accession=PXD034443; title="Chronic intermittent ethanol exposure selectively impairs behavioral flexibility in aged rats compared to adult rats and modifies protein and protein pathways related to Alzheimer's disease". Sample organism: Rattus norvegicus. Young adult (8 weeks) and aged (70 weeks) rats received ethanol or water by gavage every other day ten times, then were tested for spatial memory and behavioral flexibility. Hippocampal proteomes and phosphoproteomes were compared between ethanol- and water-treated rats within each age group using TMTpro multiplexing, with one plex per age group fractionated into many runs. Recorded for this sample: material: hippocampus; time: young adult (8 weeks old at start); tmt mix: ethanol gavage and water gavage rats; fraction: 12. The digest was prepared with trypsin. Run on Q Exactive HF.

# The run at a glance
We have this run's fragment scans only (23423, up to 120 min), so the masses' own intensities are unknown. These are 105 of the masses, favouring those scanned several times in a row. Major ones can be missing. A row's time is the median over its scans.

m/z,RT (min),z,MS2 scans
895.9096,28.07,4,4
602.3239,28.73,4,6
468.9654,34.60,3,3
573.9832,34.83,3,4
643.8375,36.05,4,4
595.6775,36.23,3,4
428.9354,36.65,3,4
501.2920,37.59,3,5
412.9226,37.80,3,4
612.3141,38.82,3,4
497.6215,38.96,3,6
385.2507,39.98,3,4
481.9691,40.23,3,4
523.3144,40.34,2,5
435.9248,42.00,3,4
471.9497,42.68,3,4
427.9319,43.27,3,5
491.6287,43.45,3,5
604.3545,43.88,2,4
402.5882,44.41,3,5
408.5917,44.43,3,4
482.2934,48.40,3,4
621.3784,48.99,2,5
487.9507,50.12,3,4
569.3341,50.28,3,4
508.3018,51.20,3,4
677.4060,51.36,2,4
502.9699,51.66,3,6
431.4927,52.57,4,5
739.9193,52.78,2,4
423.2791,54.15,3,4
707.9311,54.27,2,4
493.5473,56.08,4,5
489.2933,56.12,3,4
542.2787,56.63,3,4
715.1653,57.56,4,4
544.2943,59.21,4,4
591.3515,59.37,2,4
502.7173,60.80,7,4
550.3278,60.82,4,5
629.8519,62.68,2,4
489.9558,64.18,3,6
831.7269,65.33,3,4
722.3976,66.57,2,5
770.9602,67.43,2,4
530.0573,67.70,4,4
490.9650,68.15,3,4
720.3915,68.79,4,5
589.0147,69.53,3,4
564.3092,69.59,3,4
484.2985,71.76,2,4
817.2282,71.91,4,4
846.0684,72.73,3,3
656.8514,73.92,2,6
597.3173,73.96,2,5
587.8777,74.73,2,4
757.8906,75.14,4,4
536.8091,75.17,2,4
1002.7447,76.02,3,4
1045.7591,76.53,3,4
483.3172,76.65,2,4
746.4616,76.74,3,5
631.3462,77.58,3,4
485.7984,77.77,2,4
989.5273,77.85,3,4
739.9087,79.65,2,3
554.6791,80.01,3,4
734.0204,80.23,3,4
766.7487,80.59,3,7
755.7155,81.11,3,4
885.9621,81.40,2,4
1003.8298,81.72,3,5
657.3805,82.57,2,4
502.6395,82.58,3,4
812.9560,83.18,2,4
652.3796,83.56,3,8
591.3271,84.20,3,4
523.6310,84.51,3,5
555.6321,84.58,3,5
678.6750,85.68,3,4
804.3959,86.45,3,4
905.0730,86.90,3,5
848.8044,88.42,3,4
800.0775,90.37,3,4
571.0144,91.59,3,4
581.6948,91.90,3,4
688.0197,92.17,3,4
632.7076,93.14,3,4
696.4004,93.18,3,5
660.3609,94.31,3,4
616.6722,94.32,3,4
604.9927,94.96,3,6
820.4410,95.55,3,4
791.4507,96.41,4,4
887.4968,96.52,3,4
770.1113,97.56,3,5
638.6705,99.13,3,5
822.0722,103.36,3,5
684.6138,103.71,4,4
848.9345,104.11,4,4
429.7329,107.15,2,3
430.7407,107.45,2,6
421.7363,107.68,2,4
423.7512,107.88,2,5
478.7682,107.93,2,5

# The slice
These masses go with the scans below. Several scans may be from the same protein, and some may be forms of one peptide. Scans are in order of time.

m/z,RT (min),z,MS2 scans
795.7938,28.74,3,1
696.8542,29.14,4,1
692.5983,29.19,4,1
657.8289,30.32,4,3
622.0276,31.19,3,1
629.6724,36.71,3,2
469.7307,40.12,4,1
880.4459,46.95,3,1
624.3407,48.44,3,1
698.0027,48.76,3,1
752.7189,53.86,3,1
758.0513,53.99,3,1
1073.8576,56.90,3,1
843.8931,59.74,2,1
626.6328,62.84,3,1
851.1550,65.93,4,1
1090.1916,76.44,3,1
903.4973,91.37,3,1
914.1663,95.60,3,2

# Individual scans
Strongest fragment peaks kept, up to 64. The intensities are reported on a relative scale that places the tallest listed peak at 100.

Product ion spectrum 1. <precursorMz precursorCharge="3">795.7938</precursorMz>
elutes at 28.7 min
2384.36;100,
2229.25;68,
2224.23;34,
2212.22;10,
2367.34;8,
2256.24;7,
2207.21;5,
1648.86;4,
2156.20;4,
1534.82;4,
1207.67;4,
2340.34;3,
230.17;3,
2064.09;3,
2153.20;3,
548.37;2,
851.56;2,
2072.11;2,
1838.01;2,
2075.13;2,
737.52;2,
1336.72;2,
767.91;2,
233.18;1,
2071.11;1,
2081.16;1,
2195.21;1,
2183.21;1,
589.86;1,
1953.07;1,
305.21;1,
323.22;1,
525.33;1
Fragment assignments: 1648.86 (y(13)); 1534.82 (y(12)); 1207.67 (y(9)); 548.37 (y(2)); 851.56 (b(2)); 1838.01 (b(12)); 737.52 (b(1)); 1336.72 (y(10)); 767.91 (y(12)^2); 589.86 (b(5)^2); 305.21 (tag ion); 525.33 (b(4)^2)
Leading candidate: [+304.2071]-K[+304.2071]NPTESSGNTGRPK[+304.2071] 0.90
Protein: Metabotropic glycine receptor (Gpr158, D4A6L0)

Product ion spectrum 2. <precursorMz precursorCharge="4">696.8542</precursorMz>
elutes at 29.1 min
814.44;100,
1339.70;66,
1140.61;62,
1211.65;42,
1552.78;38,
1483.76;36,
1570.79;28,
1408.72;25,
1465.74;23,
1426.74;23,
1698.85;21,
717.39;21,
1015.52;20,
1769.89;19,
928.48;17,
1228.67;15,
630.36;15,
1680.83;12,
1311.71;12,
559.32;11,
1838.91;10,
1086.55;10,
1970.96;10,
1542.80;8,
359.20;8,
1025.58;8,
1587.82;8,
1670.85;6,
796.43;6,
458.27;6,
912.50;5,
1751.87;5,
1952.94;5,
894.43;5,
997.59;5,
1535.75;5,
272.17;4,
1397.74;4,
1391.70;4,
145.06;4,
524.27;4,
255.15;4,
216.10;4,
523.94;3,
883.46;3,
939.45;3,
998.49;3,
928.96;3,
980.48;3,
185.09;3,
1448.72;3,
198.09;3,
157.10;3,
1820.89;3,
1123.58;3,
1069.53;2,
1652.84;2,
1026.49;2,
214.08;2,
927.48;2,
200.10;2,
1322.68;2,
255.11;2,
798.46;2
Fragment assignments: 814.44 (y(8)); 1339.70 (b(9)); 1140.61 (b(7)); 1211.65 (b(8)); 1552.78 (b(12)-18); 1483.76 (b(11)); 1570.79 (b(12)); 1408.72 (b(10)-18); 1465.74 (b(11)-18); 1426.74 (b(10)); 1698.85 (b(13)); 717.39 (y(7)); 1015.52 (y(10)); 1769.89 (b(14)); 928.48 (y(9)); 630.36 (y(6)); 1680.83 (b(13)-18); 1311.71 (a(9)); 559.32 (y(5)); 1838.91 (b(15)-18); 1086.55 (y(11)); 1970.96 (b(16)); 1542.80 (a(12)); 359.20 (y(3)); 1025.58 (b(6)); 1670.85 (a(13)); 796.43 (y(8)-18); 458.27 (y(4)); 912.50 (b(5)); 1751.87 (b(14)-18); 1952.94 (b(16)-18); 997.59 (a(6)); 272.17 (y(2)); 145.06 (internal SG); 524.27 (b(12)^3); 255.15 (y(2)-17); 216.10 (internal QS); 998.49 (y(10)-17); 928.96 (b(15)^2); 185.09 (internal PS); 198.09 (internal QS-18); 157.10 (internal PS-28); 1123.58 (b(7)-17); 1069.53 (y(11)-17); 200.10 (internal AQ); 1322.68 (b(9)-17); 798.46 (b(4))
Leading candidate: [+304.2071]-REHANIDAQSGSQASNPSATVSPR 0.99
Protein: NAD-dependent protein deacetylase sirtuin-2 (Sirt2, Q5RJQ4)

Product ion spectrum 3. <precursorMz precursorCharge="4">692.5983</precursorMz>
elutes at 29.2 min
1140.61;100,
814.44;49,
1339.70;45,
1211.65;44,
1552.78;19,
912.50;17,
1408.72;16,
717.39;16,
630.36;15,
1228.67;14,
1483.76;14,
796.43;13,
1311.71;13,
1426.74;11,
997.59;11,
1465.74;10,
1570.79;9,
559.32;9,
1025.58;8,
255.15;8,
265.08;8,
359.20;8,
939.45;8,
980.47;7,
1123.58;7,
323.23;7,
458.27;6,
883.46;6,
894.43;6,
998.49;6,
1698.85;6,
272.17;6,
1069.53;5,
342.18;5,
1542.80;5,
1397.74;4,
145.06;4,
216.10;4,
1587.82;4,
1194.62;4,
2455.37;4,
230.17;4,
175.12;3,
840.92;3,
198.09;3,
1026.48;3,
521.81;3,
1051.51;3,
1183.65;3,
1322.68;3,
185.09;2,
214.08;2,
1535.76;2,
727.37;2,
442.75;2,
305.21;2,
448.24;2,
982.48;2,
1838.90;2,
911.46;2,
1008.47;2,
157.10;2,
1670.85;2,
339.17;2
Relative to scan 2, this peptide measures about 17.02 Da lighter. Shared peaks include that scan's b(13), y(2), y(3), y(4), y(5), y(6), y(7) and y(8). Moved by the same mass: that scan's y(9) to 911.46, y(10) to 998.49, y(11) to 1069.53.
Fragment assignments: 1140.61 (b(7)); 814.44 (y(8)); 1339.70 (b(9)); 1211.65 (b(8)); 1552.78 (b(12)-18); 912.50 (b(5)); 1408.72 (b(10)-18); 717.39 (y(7)); 630.36 (y(6)); 1483.76 (b(11)); 796.43 (y(8)-18); 1311.71 (a(9)); 1426.74 (b(10)); 997.59 (a(6)); 1465.74 (b(11)-18); 1570.79 (b(12)); 559.32 (y(5)); 1025.58 (b(6)); 255.15 (y(2)-17); 359.20 (y(3)); 980.47 (y(10)-18); 1123.58 (b(7)-17); 458.27 (y(4)); 894.43 (y(9)-17); 998.49 (y(10)); 1698.85 (b(13)); 272.17 (y(2)); 1069.53 (y(11)); 342.18 (y(3)-17); 1542.80 (a(12)); 145.06 (internal SG); 216.10 (internal QS); 1194.62 (b(8)-17); 175.12 (y(1)); 840.92 (b(13)-18^2); 198.09 (internal QS-18); 1051.51 (y(11)-18); 1183.65 (a(8)); 1322.68 (b(9)-17); 185.09 (internal PS); 305.21 (tag ion); 448.24 (b(5)-17^2); 1838.90 (b(15)-18); 911.46 (y(9)); 157.10 (internal PS-28); 1670.85 (a(13))
Leading candidate: [+304.2071]-REHANIDAQSGSQASN[-17.0265]PSATVSPR 0.75 / something else 0.25
Protein: NAD-dependent protein deacetylase sirtuin-2 (Sirt2, Q5RJQ4), if the peptide is right

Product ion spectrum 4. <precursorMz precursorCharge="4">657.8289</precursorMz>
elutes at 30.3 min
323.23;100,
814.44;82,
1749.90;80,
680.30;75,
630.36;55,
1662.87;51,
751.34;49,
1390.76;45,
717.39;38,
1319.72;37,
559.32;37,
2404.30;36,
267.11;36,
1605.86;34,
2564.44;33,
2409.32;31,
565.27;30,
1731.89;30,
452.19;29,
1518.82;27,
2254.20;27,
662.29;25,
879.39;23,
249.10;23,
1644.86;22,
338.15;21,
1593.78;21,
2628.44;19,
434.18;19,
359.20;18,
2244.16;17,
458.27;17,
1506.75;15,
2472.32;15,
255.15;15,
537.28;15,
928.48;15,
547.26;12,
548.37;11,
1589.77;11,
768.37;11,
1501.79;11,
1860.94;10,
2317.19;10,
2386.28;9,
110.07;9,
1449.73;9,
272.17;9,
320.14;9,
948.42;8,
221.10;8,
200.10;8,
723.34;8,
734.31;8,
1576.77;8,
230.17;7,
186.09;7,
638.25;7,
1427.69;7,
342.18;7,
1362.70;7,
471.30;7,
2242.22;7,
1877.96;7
Compared with scan 2, the neutral mass is about 156.10 Da lighter. Recurring here: that scan's y(2), y(3), y(4), y(5), y(6), y(7), y(8) and y(9).
Fragment assignments: 814.44 (y(8)); 630.36 (y(6)); 717.39 (y(7)); 559.32 (y(5)); 359.20 (y(3)); 458.27 (y(4)); 255.15 (y(2)-17); 928.48 (y(9)); 110.07 (immonium H); 272.17 (y(2)); 1427.69 (y(15)-18); 342.18 (y(3)-17)
Leading candidate: [+304.2071]-EHANIDAQSGSQASNPSATVSPR 0.90
Protein: NAD-dependent protein deacetylase sirtuin-2 (Sirt2, Q5RJQ4)

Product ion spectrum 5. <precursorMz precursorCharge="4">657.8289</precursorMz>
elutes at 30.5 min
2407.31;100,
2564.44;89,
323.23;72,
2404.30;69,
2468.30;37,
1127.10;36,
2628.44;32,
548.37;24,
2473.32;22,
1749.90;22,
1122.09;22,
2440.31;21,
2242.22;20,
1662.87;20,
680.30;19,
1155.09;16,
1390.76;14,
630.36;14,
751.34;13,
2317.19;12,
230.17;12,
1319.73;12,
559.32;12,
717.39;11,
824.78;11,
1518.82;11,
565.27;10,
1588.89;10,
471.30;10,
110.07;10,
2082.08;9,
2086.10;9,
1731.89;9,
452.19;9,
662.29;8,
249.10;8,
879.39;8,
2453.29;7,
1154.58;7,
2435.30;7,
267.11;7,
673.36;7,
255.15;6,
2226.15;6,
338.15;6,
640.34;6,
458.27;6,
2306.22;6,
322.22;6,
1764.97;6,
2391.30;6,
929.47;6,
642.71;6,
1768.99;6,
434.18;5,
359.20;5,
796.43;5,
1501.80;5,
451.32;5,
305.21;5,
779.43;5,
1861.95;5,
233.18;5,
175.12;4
The same precursor as scan 4 and at about the same time. Recurring here: that scan's y(3), y(4), y(5), y(6) and y(7).
Fragment assignments: 630.36 (y(6)); 559.32 (y(5)); 717.39 (y(7)); 110.07 (immonium H); 255.15 (y(2)-17); 458.27 (y(4)); 359.20 (y(3)); 796.43 (y(8)-18); 305.21 (tag ion); 175.12 (y(1))
Leading candidate: [+304.2071]-EHANIDAQSGSQASNPSATVSPR 0.90
Protein: NAD-dependent protein deacetylase sirtuin-2 (Sirt2, Q5RJQ4)

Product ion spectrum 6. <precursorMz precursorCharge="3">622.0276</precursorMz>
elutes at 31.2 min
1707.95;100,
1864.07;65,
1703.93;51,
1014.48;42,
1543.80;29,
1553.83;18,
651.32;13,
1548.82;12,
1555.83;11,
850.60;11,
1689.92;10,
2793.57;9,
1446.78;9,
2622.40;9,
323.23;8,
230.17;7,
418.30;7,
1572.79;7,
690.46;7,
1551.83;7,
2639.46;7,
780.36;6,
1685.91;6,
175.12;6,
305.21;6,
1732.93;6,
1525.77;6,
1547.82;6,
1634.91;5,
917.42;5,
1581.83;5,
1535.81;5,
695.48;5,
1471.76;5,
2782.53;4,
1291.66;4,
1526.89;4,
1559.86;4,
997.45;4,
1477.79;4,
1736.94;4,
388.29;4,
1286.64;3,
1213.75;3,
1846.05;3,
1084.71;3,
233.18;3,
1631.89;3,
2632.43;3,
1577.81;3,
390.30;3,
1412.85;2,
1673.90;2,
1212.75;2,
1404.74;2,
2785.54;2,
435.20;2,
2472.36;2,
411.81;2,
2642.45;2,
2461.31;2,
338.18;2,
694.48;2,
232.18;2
Fragment assignments: 1864.07 (precursor); 1014.48 (y(8)); 651.32 (y(5)); 850.60 (b(2)); 1446.78 (y(9)); 418.30 (b(1)); 780.36 (y(6)); 175.12 (y(1)); 305.21 (tag ion); 917.42 (y(7)); 1526.89 (b(8)); 997.45 (y(8)-17); 1213.75 (b(5)); 1084.71 (b(4)); 390.30 (a(1)); 1412.85 (b(7)); 435.20 (y(3)-17); 338.18 (y(2))
Leading candidate: [+304.2071]-LK[+304.2071]PHEAQNYR 0.99
Protein: Transmembrane protein 163 (Tmem163, A9CMA6)

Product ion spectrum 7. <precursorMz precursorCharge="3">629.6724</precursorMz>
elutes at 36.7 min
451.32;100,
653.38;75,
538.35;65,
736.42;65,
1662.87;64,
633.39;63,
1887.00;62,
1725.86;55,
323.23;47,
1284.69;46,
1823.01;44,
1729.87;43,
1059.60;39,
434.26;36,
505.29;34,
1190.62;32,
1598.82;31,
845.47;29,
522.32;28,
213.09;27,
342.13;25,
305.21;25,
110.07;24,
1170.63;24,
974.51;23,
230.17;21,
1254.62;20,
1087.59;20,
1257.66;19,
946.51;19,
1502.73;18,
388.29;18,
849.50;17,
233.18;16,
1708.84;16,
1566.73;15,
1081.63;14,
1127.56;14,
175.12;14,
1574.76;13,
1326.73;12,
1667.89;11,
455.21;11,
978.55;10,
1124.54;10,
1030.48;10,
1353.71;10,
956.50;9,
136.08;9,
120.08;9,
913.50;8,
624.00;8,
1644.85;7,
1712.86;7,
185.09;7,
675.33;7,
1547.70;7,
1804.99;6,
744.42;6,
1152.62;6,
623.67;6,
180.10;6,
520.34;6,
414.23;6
Fragment assignments: 451.32 (y(1)); 653.38 (y(3)); 538.35 (y(2)); 736.42 (y(4)-64); 633.39 (b(3)); 1887.00 (precursor); 1059.60 (a(7)); 1190.62 (y(8)-64); 845.47 (b(5)); 342.13 (internal PDE); 305.21 (tag ion); 1170.63 (b(8)-64); 974.51 (b(6)); 1254.62 (y(8)); 1087.59 (b(7)); 946.51 (a(6)); 849.50 (y(5)-64); 455.21 (internal PDEL); 978.55 (y(6)-64); 956.50 (b(6)-18); 913.50 (y(5)); 624.00 (precursor-17^3); 675.33 (b(9)^2); 623.67 (precursor-18^3); 520.34 (y(2)-18); 414.23 (b(5)-18^2)
Leading candidate: EAK[+304.2071]PDELM[+15.9949]DSK[+304.2071] 0.99
Protein: Vesicle-associated membrane protein-associated protein A (Vapa, Q9Z270)

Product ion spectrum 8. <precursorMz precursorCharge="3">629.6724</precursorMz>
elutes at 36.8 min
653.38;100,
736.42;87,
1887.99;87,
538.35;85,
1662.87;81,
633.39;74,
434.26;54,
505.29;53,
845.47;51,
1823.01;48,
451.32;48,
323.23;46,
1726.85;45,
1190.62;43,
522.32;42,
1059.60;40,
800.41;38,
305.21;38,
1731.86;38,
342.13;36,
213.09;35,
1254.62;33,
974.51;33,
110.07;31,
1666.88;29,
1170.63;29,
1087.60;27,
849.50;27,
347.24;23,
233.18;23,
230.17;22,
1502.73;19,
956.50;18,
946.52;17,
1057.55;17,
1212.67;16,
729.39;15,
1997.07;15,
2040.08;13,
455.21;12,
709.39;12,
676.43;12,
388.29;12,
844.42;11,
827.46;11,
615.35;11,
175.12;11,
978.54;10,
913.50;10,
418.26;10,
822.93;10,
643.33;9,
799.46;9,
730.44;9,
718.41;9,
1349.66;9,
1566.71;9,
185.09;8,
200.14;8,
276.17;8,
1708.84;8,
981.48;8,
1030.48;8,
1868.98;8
Same precursor as scan 7 and at about the same time. Recurring here: scan 7's b(5), b(6), b(7), y(1), y(2), y(3), y(5) and y(8).
Fragment assignments: 653.38 (y(3)); 736.42 (y(4)-64); 538.35 (y(2)); 633.39 (b(3)); 845.47 (b(5)); 451.32 (y(1)); 1190.62 (y(8)-64); 1059.60 (a(7)); 800.41 (y(4)); 305.21 (tag ion); 342.13 (internal PDE); 1254.62 (y(8)); 974.51 (b(6)); 1170.63 (b(8)-64); 1087.60 (b(7)); 849.50 (y(5)-64); 956.50 (b(6)-18); 946.52 (a(6)); 455.21 (internal PDEL); 827.46 (b(5)-18); 978.54 (y(6)-64); 913.50 (y(5)); 730.44 (b(4)); 1349.66 (b(9))
Leading candidate: EAK[+304.2071]PDELM[+15.9949]DSK[+304.2071] 0.99
Protein: Vesicle-associated membrane protein-associated protein A (Vapa, Q9Z270)

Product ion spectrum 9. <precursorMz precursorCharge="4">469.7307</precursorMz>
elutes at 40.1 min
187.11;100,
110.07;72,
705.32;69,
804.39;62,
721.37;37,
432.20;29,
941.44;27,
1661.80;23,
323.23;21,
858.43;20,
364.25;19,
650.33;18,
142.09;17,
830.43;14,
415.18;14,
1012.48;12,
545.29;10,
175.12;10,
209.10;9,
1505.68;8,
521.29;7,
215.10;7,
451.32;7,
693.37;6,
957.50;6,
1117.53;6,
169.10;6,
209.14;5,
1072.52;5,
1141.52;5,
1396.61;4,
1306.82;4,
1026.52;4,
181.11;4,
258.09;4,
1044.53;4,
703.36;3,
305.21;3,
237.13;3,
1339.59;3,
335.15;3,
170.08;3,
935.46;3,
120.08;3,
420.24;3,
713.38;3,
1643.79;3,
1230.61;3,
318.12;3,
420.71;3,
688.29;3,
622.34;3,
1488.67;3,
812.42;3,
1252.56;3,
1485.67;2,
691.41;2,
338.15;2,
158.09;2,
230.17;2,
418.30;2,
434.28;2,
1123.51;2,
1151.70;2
Fragment assignments: 187.11 (internal VS); 110.07 (immonium H); 705.32 (y(5)); 804.39 (y(6)); 432.20 (y(3)); 941.44 (y(7)); 415.18 (y(3)-17); 1012.48 (y(8)); 545.29 (y(4)); 175.12 (y(1)); 209.10 (internal AH); 169.10 (internal VS-18); 209.14 (internal HV-28); 1072.52 (b(7)); 1141.52 (y(9)); 181.11 (internal AH-28); 258.09 (internal PC[+57.0215]); 1044.53 (a(7)); 305.21 (tag ion); 237.13 (internal HV); 1339.59 (y(11)-18); 335.15 (y(2)); 935.46 (b(6)); 420.24 (b(1)); 318.12 (y(2)-17); 688.29 (y(5)-17); 1252.56 (y(10)-18); 338.15 (internal EAH); 158.09 (y(1)-17); 1123.51 (y(9)-18)
Leading candidate: [+304.2071]-DVSEEAHVC[+57.0215]LPC[+57.0215]R 0.99
Protein: Metabotropic glycine receptor (Gpr158, D4A6L0)

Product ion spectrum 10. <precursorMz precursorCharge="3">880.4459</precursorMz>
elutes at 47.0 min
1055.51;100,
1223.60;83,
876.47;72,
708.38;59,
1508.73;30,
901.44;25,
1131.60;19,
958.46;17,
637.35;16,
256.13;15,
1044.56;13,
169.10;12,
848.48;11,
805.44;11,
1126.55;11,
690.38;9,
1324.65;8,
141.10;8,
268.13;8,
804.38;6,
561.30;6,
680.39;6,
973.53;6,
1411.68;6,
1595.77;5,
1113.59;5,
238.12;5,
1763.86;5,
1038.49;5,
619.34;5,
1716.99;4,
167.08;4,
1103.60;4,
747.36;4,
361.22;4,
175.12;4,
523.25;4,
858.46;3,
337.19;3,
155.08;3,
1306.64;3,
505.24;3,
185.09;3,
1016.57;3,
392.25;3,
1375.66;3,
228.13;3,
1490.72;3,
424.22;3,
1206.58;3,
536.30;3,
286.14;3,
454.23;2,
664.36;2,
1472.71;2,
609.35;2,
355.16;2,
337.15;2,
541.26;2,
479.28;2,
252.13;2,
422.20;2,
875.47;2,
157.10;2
Fragment assignments: 1055.51 (y(11)); 1223.60 (y(13)); 876.47 (b(7)); 708.38 (b(5)); 1508.73 (y(16)); 901.44 (y(9)); 1131.60 (b(10)); 958.46 (y(10)); 637.35 (b(4)); 256.13 (internal PAS); 1044.56 (b(9)); 169.10 (internal AP); 848.48 (a(7)); 805.44 (b(6)); 1126.55 (y(12)); 690.38 (b(5)-18); 1324.65 (y(14)); 141.10 (internal AP-28); 268.13 (internal PST-18); 804.38 (y(8)); 561.30 (y(5)); 680.39 (a(5)); 973.53 (b(8)); 1411.68 (y(15)); 1595.77 (y(17)); 1113.59 (b(10)-18); 238.12 (internal PAS-18); 1763.86 (y(19)); 1038.49 (y(11)-17); 619.34 (b(4)-18); 167.08 (internal SP-18); 1103.60 (a(10)); 747.36 (y(7)); 361.22 (y(3)); 175.12 (y(1)); 858.46 (b(7)-18); 337.19 (internal APAP); 155.08 (internal PG); 1306.64 (y(14)-18); 185.09 (internal SP); 1016.57 (a(9)); 392.25 (b(1)); 1490.72 (y(16)-18); 424.22 (internal PAPAS); 1206.58 (y(13)-17); 536.30 (b(3)); 286.14 (internal PST); 454.23 (internal PSTPA); 609.35 (a(4)); 541.26 (internal PASPST); 479.28 (b(2)); 252.13 (internal PGP); 157.10 (internal SP-28)
Leading candidate: [+304.2071]-SSGTAPAPASPSTPAPGPGGEAESVR 0.99
Protein: Spastin (Spast, A0A0G2K590)

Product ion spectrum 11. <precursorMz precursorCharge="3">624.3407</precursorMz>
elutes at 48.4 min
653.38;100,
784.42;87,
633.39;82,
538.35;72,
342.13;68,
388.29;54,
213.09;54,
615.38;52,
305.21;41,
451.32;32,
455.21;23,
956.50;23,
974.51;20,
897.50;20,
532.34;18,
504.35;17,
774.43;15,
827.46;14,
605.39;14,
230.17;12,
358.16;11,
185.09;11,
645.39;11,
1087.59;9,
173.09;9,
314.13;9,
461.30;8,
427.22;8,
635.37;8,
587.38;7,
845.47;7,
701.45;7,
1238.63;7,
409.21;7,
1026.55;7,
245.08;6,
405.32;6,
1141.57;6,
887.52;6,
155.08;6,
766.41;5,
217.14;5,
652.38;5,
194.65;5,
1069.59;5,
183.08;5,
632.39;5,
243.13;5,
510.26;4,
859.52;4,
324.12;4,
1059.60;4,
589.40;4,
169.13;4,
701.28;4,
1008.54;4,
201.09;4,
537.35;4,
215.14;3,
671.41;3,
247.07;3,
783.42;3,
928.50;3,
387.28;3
Against scan 7, the neutral mass is about 16.00 Da lighter. The peaks in common include that scan's b(3), b(5), b(6), b(7), y(1), y(2) and y(3). Moved by the same mass: scan 7's y(5) to 897.50, y(8) to 1238.63.
Fragment assignments: 653.38 (y(3)); 784.42 (y(4)); 633.39 (b(3)); 538.35 (y(2)); 342.13 (internal PDE); 213.09 (internal PD); 615.38 (b(3)-18); 305.21 (tag ion); 451.32 (y(1)); 455.21 (internal PDEL); 956.50 (b(6)-18); 974.51 (b(6)); 897.50 (y(5)); 504.35 (internal AK[+304.2071]); 774.43 (internal K[+304.2071]PDE); 827.46 (b(5)-18); 605.39 (a(3)); 185.09 (internal PD-28); 645.39 (internal K[+304.2071]PD); 1087.59 (b(7)); 173.09 (a(2)); 635.37 (y(3)-18); 845.47 (b(5)); 1238.63 (y(8)); 1026.55 (y(6)); 245.08 (internal DE); 1141.57 (y(7)); 766.41 (y(4)-18); 1069.59 (b(7)-18); 183.08 (b(2)-18); 243.13 (internal EL); 324.12 (internal PDE-18); 1059.60 (a(7)); 701.28 (internal PDELMD); 1008.54 (y(6)-18); 201.09 (b(2)); 215.14 (internal EL-28); 247.07 (internal MD)
Leading candidate: EAK[+304.2071]PDELMDSK[+304.2071] 0.99
Protein: Vesicle-associated membrane protein-associated protein A (Vapa, Q9Z270)

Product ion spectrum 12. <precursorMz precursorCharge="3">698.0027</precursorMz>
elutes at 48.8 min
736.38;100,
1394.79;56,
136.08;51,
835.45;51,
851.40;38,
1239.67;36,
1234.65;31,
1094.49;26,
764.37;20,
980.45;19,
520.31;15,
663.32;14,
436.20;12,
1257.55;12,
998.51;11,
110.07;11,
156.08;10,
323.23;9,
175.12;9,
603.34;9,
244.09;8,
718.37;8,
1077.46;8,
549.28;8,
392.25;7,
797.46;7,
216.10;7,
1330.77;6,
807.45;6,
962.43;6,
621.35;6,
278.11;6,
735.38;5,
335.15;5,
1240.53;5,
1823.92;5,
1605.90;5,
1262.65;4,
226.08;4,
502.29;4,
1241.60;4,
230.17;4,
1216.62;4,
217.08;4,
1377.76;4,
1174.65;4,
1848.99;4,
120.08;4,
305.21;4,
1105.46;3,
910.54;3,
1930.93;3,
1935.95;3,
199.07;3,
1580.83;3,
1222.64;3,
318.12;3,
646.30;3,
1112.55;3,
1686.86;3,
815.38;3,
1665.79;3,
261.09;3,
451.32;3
Fragment assignments: 736.38 (b(4)); 136.08 (immonium Y); 835.45 (b(5)); 851.40 (y(7)); 1094.49 (y(9)); 764.37 (y(6)); 980.45 (y(8)); 520.31 (b(2)); 663.32 (y(5)); 436.20 (y(3)); 1257.55 (y(10)); 998.51 (b(6)); 175.12 (y(1)); 603.34 (b(3)-18); 244.09 (internal NE); 718.37 (b(4)-18); 1077.46 (y(9)-17); 549.28 (y(4)); 392.25 (b(1)); 216.10 (internal TN); 807.45 (a(5)); 962.43 (y(8)-18); 621.35 (b(3)); 278.11 (internal YN); 335.15 (y(2)); 1240.53 (y(10)-17); 226.08 (internal NE-18); 502.29 (b(2)-18); 1241.60 (b(8)); 217.08 (internal TD); 305.21 (tag ion); 199.07 (internal TD-18); 318.12 (y(2)-17); 646.30 (y(5)-17); 1112.55 (b(7))
Leading candidate: [+304.2071]-SQTDVYNESTNLTC[+57.0215]R 0.99
Protein: Spastin (Spast, A0A0G2K590)

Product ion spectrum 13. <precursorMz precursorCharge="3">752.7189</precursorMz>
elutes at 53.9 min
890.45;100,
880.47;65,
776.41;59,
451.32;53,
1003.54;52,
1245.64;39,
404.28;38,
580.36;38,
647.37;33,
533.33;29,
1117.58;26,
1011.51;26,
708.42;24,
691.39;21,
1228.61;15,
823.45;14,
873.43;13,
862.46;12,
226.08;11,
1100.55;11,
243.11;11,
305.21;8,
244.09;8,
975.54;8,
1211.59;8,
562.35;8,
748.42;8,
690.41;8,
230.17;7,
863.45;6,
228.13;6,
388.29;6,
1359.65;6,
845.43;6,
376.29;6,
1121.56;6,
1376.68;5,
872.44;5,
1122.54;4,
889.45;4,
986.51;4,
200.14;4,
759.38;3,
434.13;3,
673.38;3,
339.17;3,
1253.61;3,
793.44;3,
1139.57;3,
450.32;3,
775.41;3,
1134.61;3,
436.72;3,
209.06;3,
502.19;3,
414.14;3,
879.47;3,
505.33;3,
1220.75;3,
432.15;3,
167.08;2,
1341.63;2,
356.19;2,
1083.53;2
Fragment assignments: 890.45 (b(5)); 880.47 (y(5)); 776.41 (b(4)); 451.32 (y(1)); 1003.54 (b(6)); 1245.64 (b(8)); 404.28 (b(1)); 580.36 (y(2)); 647.37 (b(3)); 533.33 (b(2)); 1117.58 (b(7)); 1011.51 (y(6)); 708.42 (y(3)); 691.39 (y(3)-17); 1228.61 (b(8)-17); 823.45 (y(4)); 873.43 (b(5)-17); 862.46 (y(5)-18); 226.08 (internal EN-18); 1100.55 (b(7)-17); 243.11 (internal NQ); 305.21 (tag ion); 244.09 (internal EN); 975.54 (a(6)); 562.35 (y(2)-18); 748.42 (a(4)); 690.41 (y(3)-18); 863.45 (y(5)-17); 228.13 (internal NL); 1359.65 (b(9)-17); 376.29 (a(1)); 1121.56 (y(7)-18); 1376.68 (b(9)); 872.44 (b(5)-18); 1122.54 (y(7)-17); 986.51 (b(6)-17); 200.14 (internal NL-28); 759.38 (b(4)-17); 1253.61 (y(8)); 1139.57 (y(7)); 505.33 (a(2)); 432.15 (internal QMGD); 356.19 (internal LNQ)
Leading candidate: [+304.2071]-VENENLNQMGDQEK[+304.2071] 0.99
Protein: Metabotropic glycine receptor (Gpr158, D4A6L0)

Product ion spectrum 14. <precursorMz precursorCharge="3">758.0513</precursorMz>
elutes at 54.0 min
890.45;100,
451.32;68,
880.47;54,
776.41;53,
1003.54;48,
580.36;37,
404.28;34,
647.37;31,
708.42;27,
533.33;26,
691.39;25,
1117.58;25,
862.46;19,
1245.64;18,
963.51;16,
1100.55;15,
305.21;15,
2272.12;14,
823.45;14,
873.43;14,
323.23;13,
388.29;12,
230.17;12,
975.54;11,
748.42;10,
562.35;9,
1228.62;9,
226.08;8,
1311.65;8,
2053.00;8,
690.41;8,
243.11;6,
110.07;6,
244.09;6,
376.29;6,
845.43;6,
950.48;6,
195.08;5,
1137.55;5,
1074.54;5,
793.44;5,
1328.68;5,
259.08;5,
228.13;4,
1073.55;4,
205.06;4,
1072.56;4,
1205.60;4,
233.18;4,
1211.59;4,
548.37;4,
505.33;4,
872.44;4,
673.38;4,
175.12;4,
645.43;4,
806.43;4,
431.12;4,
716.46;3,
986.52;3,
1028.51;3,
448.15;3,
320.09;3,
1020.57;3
Relative to scan 13, the neutral mass is about 16.00 Da heavier. Shared peaks include that scan's b(6), b(7), b(8), y(1), y(2), y(3), y(4) and y(5).
Fragment assignments: 890.45 (b(5)); 451.32 (y(1)); 880.47 (y(5)); 776.41 (b(4)); 1003.54 (b(6)); 580.36 (y(2)); 404.28 (b(1)); 647.37 (b(3)); 708.42 (y(3)); 533.33 (b(2)); 691.39 (y(3)-17); 1117.58 (b(7)); 862.46 (y(5)-18); 1245.64 (b(8)); 963.51 (y(6)-64); 1100.55 (b(7)-17); 305.21 (tag ion); 2272.12 (precursor); 823.45 (y(4)); 873.43 (b(5)-17); 975.54 (a(6)); 748.42 (a(4)); 562.35 (y(2)-18); 1228.62 (b(8)-17); 226.08 (internal EN-18); 690.41 (y(3)-18); 243.11 (internal NQ); 244.09 (internal EN); 376.29 (a(1)); 1137.55 (y(7)-18); 1328.68 (b(9)-64); 228.13 (internal NL); 205.06 (internal M[+15.9949]G); 1205.60 (y(8)-64); 505.33 (a(2)); 872.44 (b(5)-18); 986.52 (b(6)-17); 448.15 (internal QM[+15.9949]GD); 320.09 (internal M[+15.9949]GD)
Leading candidate: [+304.2071]-VENENLNQM[+15.9949]GDQEK[+304.2071] 0.99
Protein: Metabotropic glycine receptor (Gpr158, D4A6L0)

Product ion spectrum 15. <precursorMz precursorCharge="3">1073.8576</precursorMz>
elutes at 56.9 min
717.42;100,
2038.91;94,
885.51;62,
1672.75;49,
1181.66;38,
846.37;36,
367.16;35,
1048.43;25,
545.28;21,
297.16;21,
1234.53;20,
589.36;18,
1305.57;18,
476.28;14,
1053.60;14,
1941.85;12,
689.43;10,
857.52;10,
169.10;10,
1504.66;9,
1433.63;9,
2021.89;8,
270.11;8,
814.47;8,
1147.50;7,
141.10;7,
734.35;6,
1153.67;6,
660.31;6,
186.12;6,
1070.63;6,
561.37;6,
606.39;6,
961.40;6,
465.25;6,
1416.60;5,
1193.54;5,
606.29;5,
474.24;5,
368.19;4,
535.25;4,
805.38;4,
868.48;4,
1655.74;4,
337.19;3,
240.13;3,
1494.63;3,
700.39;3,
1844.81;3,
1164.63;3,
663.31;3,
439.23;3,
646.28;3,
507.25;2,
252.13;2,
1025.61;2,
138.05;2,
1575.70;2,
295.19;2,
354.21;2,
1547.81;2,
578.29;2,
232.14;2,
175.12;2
Fragment assignments: no assignments
Leading candidate: unassigned

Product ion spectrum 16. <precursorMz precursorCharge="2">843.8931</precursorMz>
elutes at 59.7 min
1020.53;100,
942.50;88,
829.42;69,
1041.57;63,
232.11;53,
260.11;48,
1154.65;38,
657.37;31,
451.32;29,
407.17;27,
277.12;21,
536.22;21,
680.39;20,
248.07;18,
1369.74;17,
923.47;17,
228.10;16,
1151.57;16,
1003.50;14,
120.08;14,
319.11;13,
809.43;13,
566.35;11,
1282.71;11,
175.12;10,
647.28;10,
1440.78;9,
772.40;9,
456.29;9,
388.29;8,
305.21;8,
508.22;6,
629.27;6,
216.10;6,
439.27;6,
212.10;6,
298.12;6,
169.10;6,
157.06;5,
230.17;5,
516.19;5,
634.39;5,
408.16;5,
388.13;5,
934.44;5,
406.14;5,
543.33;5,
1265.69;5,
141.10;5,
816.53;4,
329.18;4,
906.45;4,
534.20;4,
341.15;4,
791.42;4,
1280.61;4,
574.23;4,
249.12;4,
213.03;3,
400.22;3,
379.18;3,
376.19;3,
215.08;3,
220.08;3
Fragment assignments: 1020.53 (y(6)); 232.11 (a(2)); 260.11 (b(2)); 451.32 (y(1)); 407.17 (b(3)); 277.12 (internal FE); 536.22 (b(4)); 680.39 (y(3)); 923.47 (y(5)); 1151.57 (y(7)); 1003.50 (y(6)-17); 120.08 (immonium F); 809.43 (y(4)); 566.35 (y(2)); 305.21 (tag ion); 508.22 (a(4)); 212.10 (internal PN); 408.16 (internal FEM); 906.45 (y(5)-17); 341.15 (internal PNE); 791.42 (y(4)-18); 1280.61 (y(8)); 249.12 (internal FE-28); 379.18 (a(3)); 376.19 (internal VFE)
Leading candidate: C[+57.0215]VFEMPNENDK[+304.2071] 0.99
Protein: Vesicle-associated membrane protein-associated protein A (Vapa, Q9Z270)

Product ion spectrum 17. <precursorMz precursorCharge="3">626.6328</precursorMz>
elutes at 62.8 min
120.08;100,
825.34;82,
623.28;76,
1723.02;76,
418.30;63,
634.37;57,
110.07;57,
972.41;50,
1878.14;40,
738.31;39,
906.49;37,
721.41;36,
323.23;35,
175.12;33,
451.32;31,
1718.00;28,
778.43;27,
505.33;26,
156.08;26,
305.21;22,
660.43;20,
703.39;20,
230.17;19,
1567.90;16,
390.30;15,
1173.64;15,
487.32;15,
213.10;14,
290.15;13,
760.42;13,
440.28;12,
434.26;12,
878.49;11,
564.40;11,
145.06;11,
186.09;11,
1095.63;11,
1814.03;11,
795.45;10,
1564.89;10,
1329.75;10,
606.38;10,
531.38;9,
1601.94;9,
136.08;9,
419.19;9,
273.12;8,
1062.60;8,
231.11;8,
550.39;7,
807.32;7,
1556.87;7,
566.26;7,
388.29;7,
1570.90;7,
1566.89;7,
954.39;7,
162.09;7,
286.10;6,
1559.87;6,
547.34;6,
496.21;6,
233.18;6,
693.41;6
Fragment assignments: 120.08 (immonium F); 825.34 (y(7)); 623.28 (y(5)); 418.30 (b(1)); 634.37 (b(3)); 972.41 (y(8)); 738.31 (y(6)); 906.49 (b(6)); 721.41 (b(4)); 175.12 (y(1)); 778.43 (b(5)); 505.33 (b(2)); 305.21 (tag ion); 703.39 (b(4)-18); 390.30 (a(1)); 487.32 (b(2)-18); 290.15 (y(2)); 760.42 (b(5)-18); 878.49 (a(6)); 145.06 (internal SG); 186.09 (internal GQ); 606.38 (a(3)); 419.19 (y(3)); 273.12 (y(2)-17); 807.32 (y(7)-18); 566.26 (y(4)); 954.39 (y(8)-18); 693.41 (a(4))
Leading candidate: [+304.2071]-ISESGQFSDGFEDR 0.99
Protein: Transmembrane protein 163 (Tmem163, A9CMA6)

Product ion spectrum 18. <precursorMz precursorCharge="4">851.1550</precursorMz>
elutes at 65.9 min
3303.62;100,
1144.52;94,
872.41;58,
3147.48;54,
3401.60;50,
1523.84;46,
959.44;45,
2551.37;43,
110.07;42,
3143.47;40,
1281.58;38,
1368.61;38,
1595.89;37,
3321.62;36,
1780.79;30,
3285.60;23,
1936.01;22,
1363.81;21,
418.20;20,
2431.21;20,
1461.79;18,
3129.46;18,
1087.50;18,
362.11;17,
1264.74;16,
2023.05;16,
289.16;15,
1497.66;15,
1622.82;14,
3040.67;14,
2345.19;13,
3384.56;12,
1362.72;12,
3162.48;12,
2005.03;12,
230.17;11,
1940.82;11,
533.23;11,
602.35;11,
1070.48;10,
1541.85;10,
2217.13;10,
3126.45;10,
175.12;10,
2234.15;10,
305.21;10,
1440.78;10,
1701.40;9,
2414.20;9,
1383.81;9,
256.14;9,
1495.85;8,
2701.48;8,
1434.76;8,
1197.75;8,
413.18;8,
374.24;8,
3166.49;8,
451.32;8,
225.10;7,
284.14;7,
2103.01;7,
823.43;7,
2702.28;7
Fragment assignments: 1144.52 (y(10)); 872.41 (y(7)); 3401.60 (precursor); 1523.84 (b(8)-98); 959.44 (y(8)); 110.07 (immonium H); 1281.58 (y(11)); 1368.61 (y(12)); 1780.79 (y(15)); 1936.01 (b(11)-98); 1363.81 (b(7)-98); 418.20 (y(3)); 1461.79 (b(7)); 1087.50 (y(9)); 1264.74 (b(6)-98); 2023.05 (b(12)-98); 289.16 (y(2)); 1497.66 (y(13)); 2345.19 (b(15)-98); 1362.72 (b(6)); 1940.82 (y(16)); 533.23 (y(4)); 602.35 (b(3)-98); 1070.48 (y(9)-17); 2217.13 (b(14)-98); 175.12 (y(1)); 305.21 (tag ion); 256.14 (internal PW-28); 413.18 (internal PWE); 225.10 (internal SH); 284.14 (internal PW); 2103.01 (b(12)-18); 2702.28 (y(20))
Leading candidate: [+304.2071]-S[+79.9663]IDK[+304.2071]TEVC[+57.0215]PWESHGQSPLEDENR 0.98
Protein: Metabotropic glycine receptor (Gpr158, D4A6L0)

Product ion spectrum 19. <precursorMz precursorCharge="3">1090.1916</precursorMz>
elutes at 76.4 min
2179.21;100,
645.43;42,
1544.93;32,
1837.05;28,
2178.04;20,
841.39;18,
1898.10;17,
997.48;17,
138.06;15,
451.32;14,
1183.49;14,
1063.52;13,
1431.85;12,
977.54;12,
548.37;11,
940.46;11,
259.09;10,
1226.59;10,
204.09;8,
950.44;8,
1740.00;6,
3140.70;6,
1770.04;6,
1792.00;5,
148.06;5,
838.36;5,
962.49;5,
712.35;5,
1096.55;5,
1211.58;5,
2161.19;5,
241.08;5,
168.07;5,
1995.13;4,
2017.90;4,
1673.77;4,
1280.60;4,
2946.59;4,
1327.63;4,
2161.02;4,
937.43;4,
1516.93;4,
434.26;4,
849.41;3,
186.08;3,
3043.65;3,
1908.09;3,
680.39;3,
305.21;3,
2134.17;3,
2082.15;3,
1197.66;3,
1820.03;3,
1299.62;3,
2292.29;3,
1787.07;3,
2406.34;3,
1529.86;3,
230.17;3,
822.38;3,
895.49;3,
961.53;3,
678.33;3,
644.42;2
Fragment assignments: 645.43 (y(3)); 451.32 (y(1)); 1063.52 (b(7)); 548.37 (y(2)); 1226.59 (b(8)); 950.44 (b(6)); 1673.77 (b(12)); 1327.63 (b(9)); 434.26 (b(1)); 305.21 (tag ion); 822.38 (b(5)); 678.33 (b(3))
Leading candidate: [+304.2071]-EEN[+0.9840]GSQLYTTNMC[+57.0215]AGQYEELPPK[+304.2071] 0.95
Protein: Metabotropic glycine receptor (Gpr158, D4A6L0)

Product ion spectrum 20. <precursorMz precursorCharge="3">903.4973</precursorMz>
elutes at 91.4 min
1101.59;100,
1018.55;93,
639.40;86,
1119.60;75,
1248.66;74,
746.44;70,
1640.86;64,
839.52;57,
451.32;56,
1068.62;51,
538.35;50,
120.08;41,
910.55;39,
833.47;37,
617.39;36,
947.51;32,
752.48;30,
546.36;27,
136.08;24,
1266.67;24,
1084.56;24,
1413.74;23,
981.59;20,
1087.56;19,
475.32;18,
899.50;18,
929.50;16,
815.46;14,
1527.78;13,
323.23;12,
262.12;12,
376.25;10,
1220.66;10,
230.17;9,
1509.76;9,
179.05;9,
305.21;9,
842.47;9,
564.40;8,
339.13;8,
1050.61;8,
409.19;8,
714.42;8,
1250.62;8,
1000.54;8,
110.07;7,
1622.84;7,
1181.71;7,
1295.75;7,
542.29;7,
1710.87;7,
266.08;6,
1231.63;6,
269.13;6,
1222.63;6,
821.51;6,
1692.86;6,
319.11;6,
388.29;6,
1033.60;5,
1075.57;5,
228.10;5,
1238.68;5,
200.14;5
Fragment assignments: 1101.59 (b(9)-18); 1018.55 (b(8)); 639.40 (y(3)); 1119.60 (b(9)); 1248.66 (b(10)-18); 746.44 (b(5)); 1640.86 (b(13)); 839.52 (y(5)); 451.32 (y(1)); 1068.62 (y(8)); 538.35 (y(2)); 120.08 (immonium F); 910.55 (y(6)); 833.47 (b(6)); 617.39 (b(4)); 947.51 (b(7)); 752.48 (y(4)); 546.36 (b(3)); 1266.67 (b(10)); 1413.74 (b(11)); 981.59 (y(7)); 475.32 (b(2)); 929.50 (b(7)-18); 815.46 (b(6)-18); 1527.78 (b(12)); 262.12 (internal FN); 376.25 (b(1)); 1509.76 (b(12)-18); 305.21 (tag ion); 1050.61 (y(8)-18); 409.19 (internal FFN); 1000.54 (b(8)-18); 1622.84 (b(13)-18); 1181.71 (y(9)); 1295.75 (y(10)); 1710.87 (b(14)-17); 821.51 (y(5)-18); 1238.68 (a(10))
Leading candidate: [+304.2071]-AVAAESNATFFNISAASLTSK[+304.2071] 0.99
Protein: Spastin (Spast, A0A0G2K590)

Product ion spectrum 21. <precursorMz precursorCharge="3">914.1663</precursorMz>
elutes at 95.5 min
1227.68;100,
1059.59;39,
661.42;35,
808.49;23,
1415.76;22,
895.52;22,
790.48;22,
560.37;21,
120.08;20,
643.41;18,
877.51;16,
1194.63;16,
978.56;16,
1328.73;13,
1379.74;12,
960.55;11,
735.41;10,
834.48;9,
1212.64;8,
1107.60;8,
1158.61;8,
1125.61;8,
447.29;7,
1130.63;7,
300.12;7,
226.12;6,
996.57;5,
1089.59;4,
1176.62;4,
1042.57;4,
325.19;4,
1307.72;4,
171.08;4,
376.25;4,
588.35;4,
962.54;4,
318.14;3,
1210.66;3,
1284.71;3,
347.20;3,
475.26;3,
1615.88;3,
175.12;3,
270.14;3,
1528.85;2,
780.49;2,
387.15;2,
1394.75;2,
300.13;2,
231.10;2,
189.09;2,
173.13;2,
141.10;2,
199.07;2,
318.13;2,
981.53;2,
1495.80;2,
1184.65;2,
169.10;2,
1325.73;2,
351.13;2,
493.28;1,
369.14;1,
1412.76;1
Fragment assignments: 1227.68 (y(11)); 1059.59 (y(9)); 661.42 (b(4)); 808.49 (b(5)); 1415.76 (y(13)); 895.52 (b(6)); 790.48 (b(5)-18); 560.37 (b(3)); 120.08 (immonium F); 643.41 (b(4)-18); 877.51 (b(6)-18); 1194.63 (b(9)-18); 978.56 (b(7)-18); 1328.73 (y(12)); 735.41 (y(6)); 834.48 (y(7)); 1212.64 (b(9)); 1107.60 (b(8)-18); 1125.61 (b(8)); 447.29 (b(2)); 1130.63 (y(10)); 300.12 (internal STE-18); 226.12 (internal PQ); 996.57 (b(7)); 1042.57 (y(9)-17); 325.19 (internal PQV); 1307.72 (b(10)-18); 171.08 (internal ST-18); 376.25 (b(1)); 588.35 (y(5)); 962.54 (y(8)); 1210.66 (y(11)-17); 347.20 (y(3)); 475.26 (y(4)); 1615.88 (y(15)); 175.12 (y(1)); 270.14 (internal TPA); 1528.85 (y(14)); 780.49 (a(5)); 1394.75 (b(11)-18); 231.10 (internal TE); 189.09 (internal ST); 141.10 (internal PA-28); 318.13 (internal STE); 1495.80 (b(12)-18); 1184.65 (a(9)); 169.10 (internal PA); 1325.73 (b(10)); 493.28 (internal PAPQV); 1412.76 (b(11))
Leading candidate: [+304.2071]-AAITFSTESLSTPAPQVFLQATR 0.99
Protein: Metabotropic glycine receptor (Gpr158, D4A6L0)

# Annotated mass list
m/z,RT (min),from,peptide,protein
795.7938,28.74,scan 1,[+304.2071]-K[+304.2071]NPTESSGNTGRPK[+304.2071],Gpr158
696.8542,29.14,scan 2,[+304.2071]-REHANIDAQSGSQASNPSATVSPR,Sirt2
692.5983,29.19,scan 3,[+304.2071]-REHANIDAQSGSQASN[-17.0265]PSATVSPR (uncertain),"Sirt2, if the peptide is right"
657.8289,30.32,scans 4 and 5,[+304.2071]-EHANIDAQSGSQASNPSATVSPR,Sirt2
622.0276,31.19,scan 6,[+304.2071]-LK[+304.2071]PHEAQNYR,Tmem163
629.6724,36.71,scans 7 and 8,EAK[+304.2071]PDELM[+15.9949]DSK[+304.2071],Vapa
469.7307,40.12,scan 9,[+304.2071]-DVSEEAHVC[+57.0215]LPC[+57.0215]R,Gpr158
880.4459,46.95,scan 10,[+304.2071]-SSGTAPAPASPSTPAPGPGGEAESVR,Spast
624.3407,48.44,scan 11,EAK[+304.2071]PDELMDSK[+304.2071],Vapa
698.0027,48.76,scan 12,[+304.2071]-SQTDVYNESTNLTC[+57.0215]R,Spast
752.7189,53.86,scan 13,[+304.2071]-VENENLNQMGDQEK[+304.2071],Gpr158
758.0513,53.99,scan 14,[+304.2071]-VENENLNQM[+15.9949]GDQEK[+304.2071],Gpr158
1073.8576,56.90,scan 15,unknown,-
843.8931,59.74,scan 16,C[+57.0215]VFEMPNENDK[+304.2071],Vapa
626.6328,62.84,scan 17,[+304.2071]-ISESGQFSDGFEDR,Tmem163
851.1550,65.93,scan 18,[+304.2071]-S[+79.9663]IDK[+304.2071]TEVC[+57.0215]PWESHGQSPLEDENR,Gpr158
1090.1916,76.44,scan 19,[+304.2071]-EEN[+0.9840]GSQLYTTNMC[+57.0215]AGQYEELPPK[+304.2071],Gpr158
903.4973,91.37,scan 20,[+304.2071]-AVAAESNATFFNISAASLTSK[+304.2071],Spast
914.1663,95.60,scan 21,[+304.2071]-AAITFSTESLSTPAPQVFLQATR,Gpr158

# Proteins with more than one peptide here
- Scans 1, 9, 13, 14, 18, 19 and 21: 6 peptides of Metabotropic glycine receptor (Gpr158, D4A6L0). These scans cover residues 174-196, 384-396, 790-803, 1061-1083, 1097-1119 and 1125-1138 of its 1202 residues.
- Scans 2, 4 and 5: 2 peptides of NAD-dependent protein deacetylase sirtuin-2 (Sirt2, Q5RJQ4). These scans cover residues 309-332 of its 350 residues. Scan 3 may belong here too.
- Scans 6 and 17: 2 peptides of Transmembrane protein 163 (Tmem163, A9CMA6). These scans cover residues 53-66 and 75-84 of its 288 residues.
- Scans 7, 8, 11 and 16: 2 peptides of Vesicle-associated membrane protein-associated protein A (Vapa, Q9Z270). These scans cover residues 115-125 and 128-138 of its 249 residues.
- Scans 10, 12 and 20: 3 peptides of Spastin (Spast, A0A0G2K590). These scans cover residues 90-115, 204-218 and 391-411 of its 613 residues.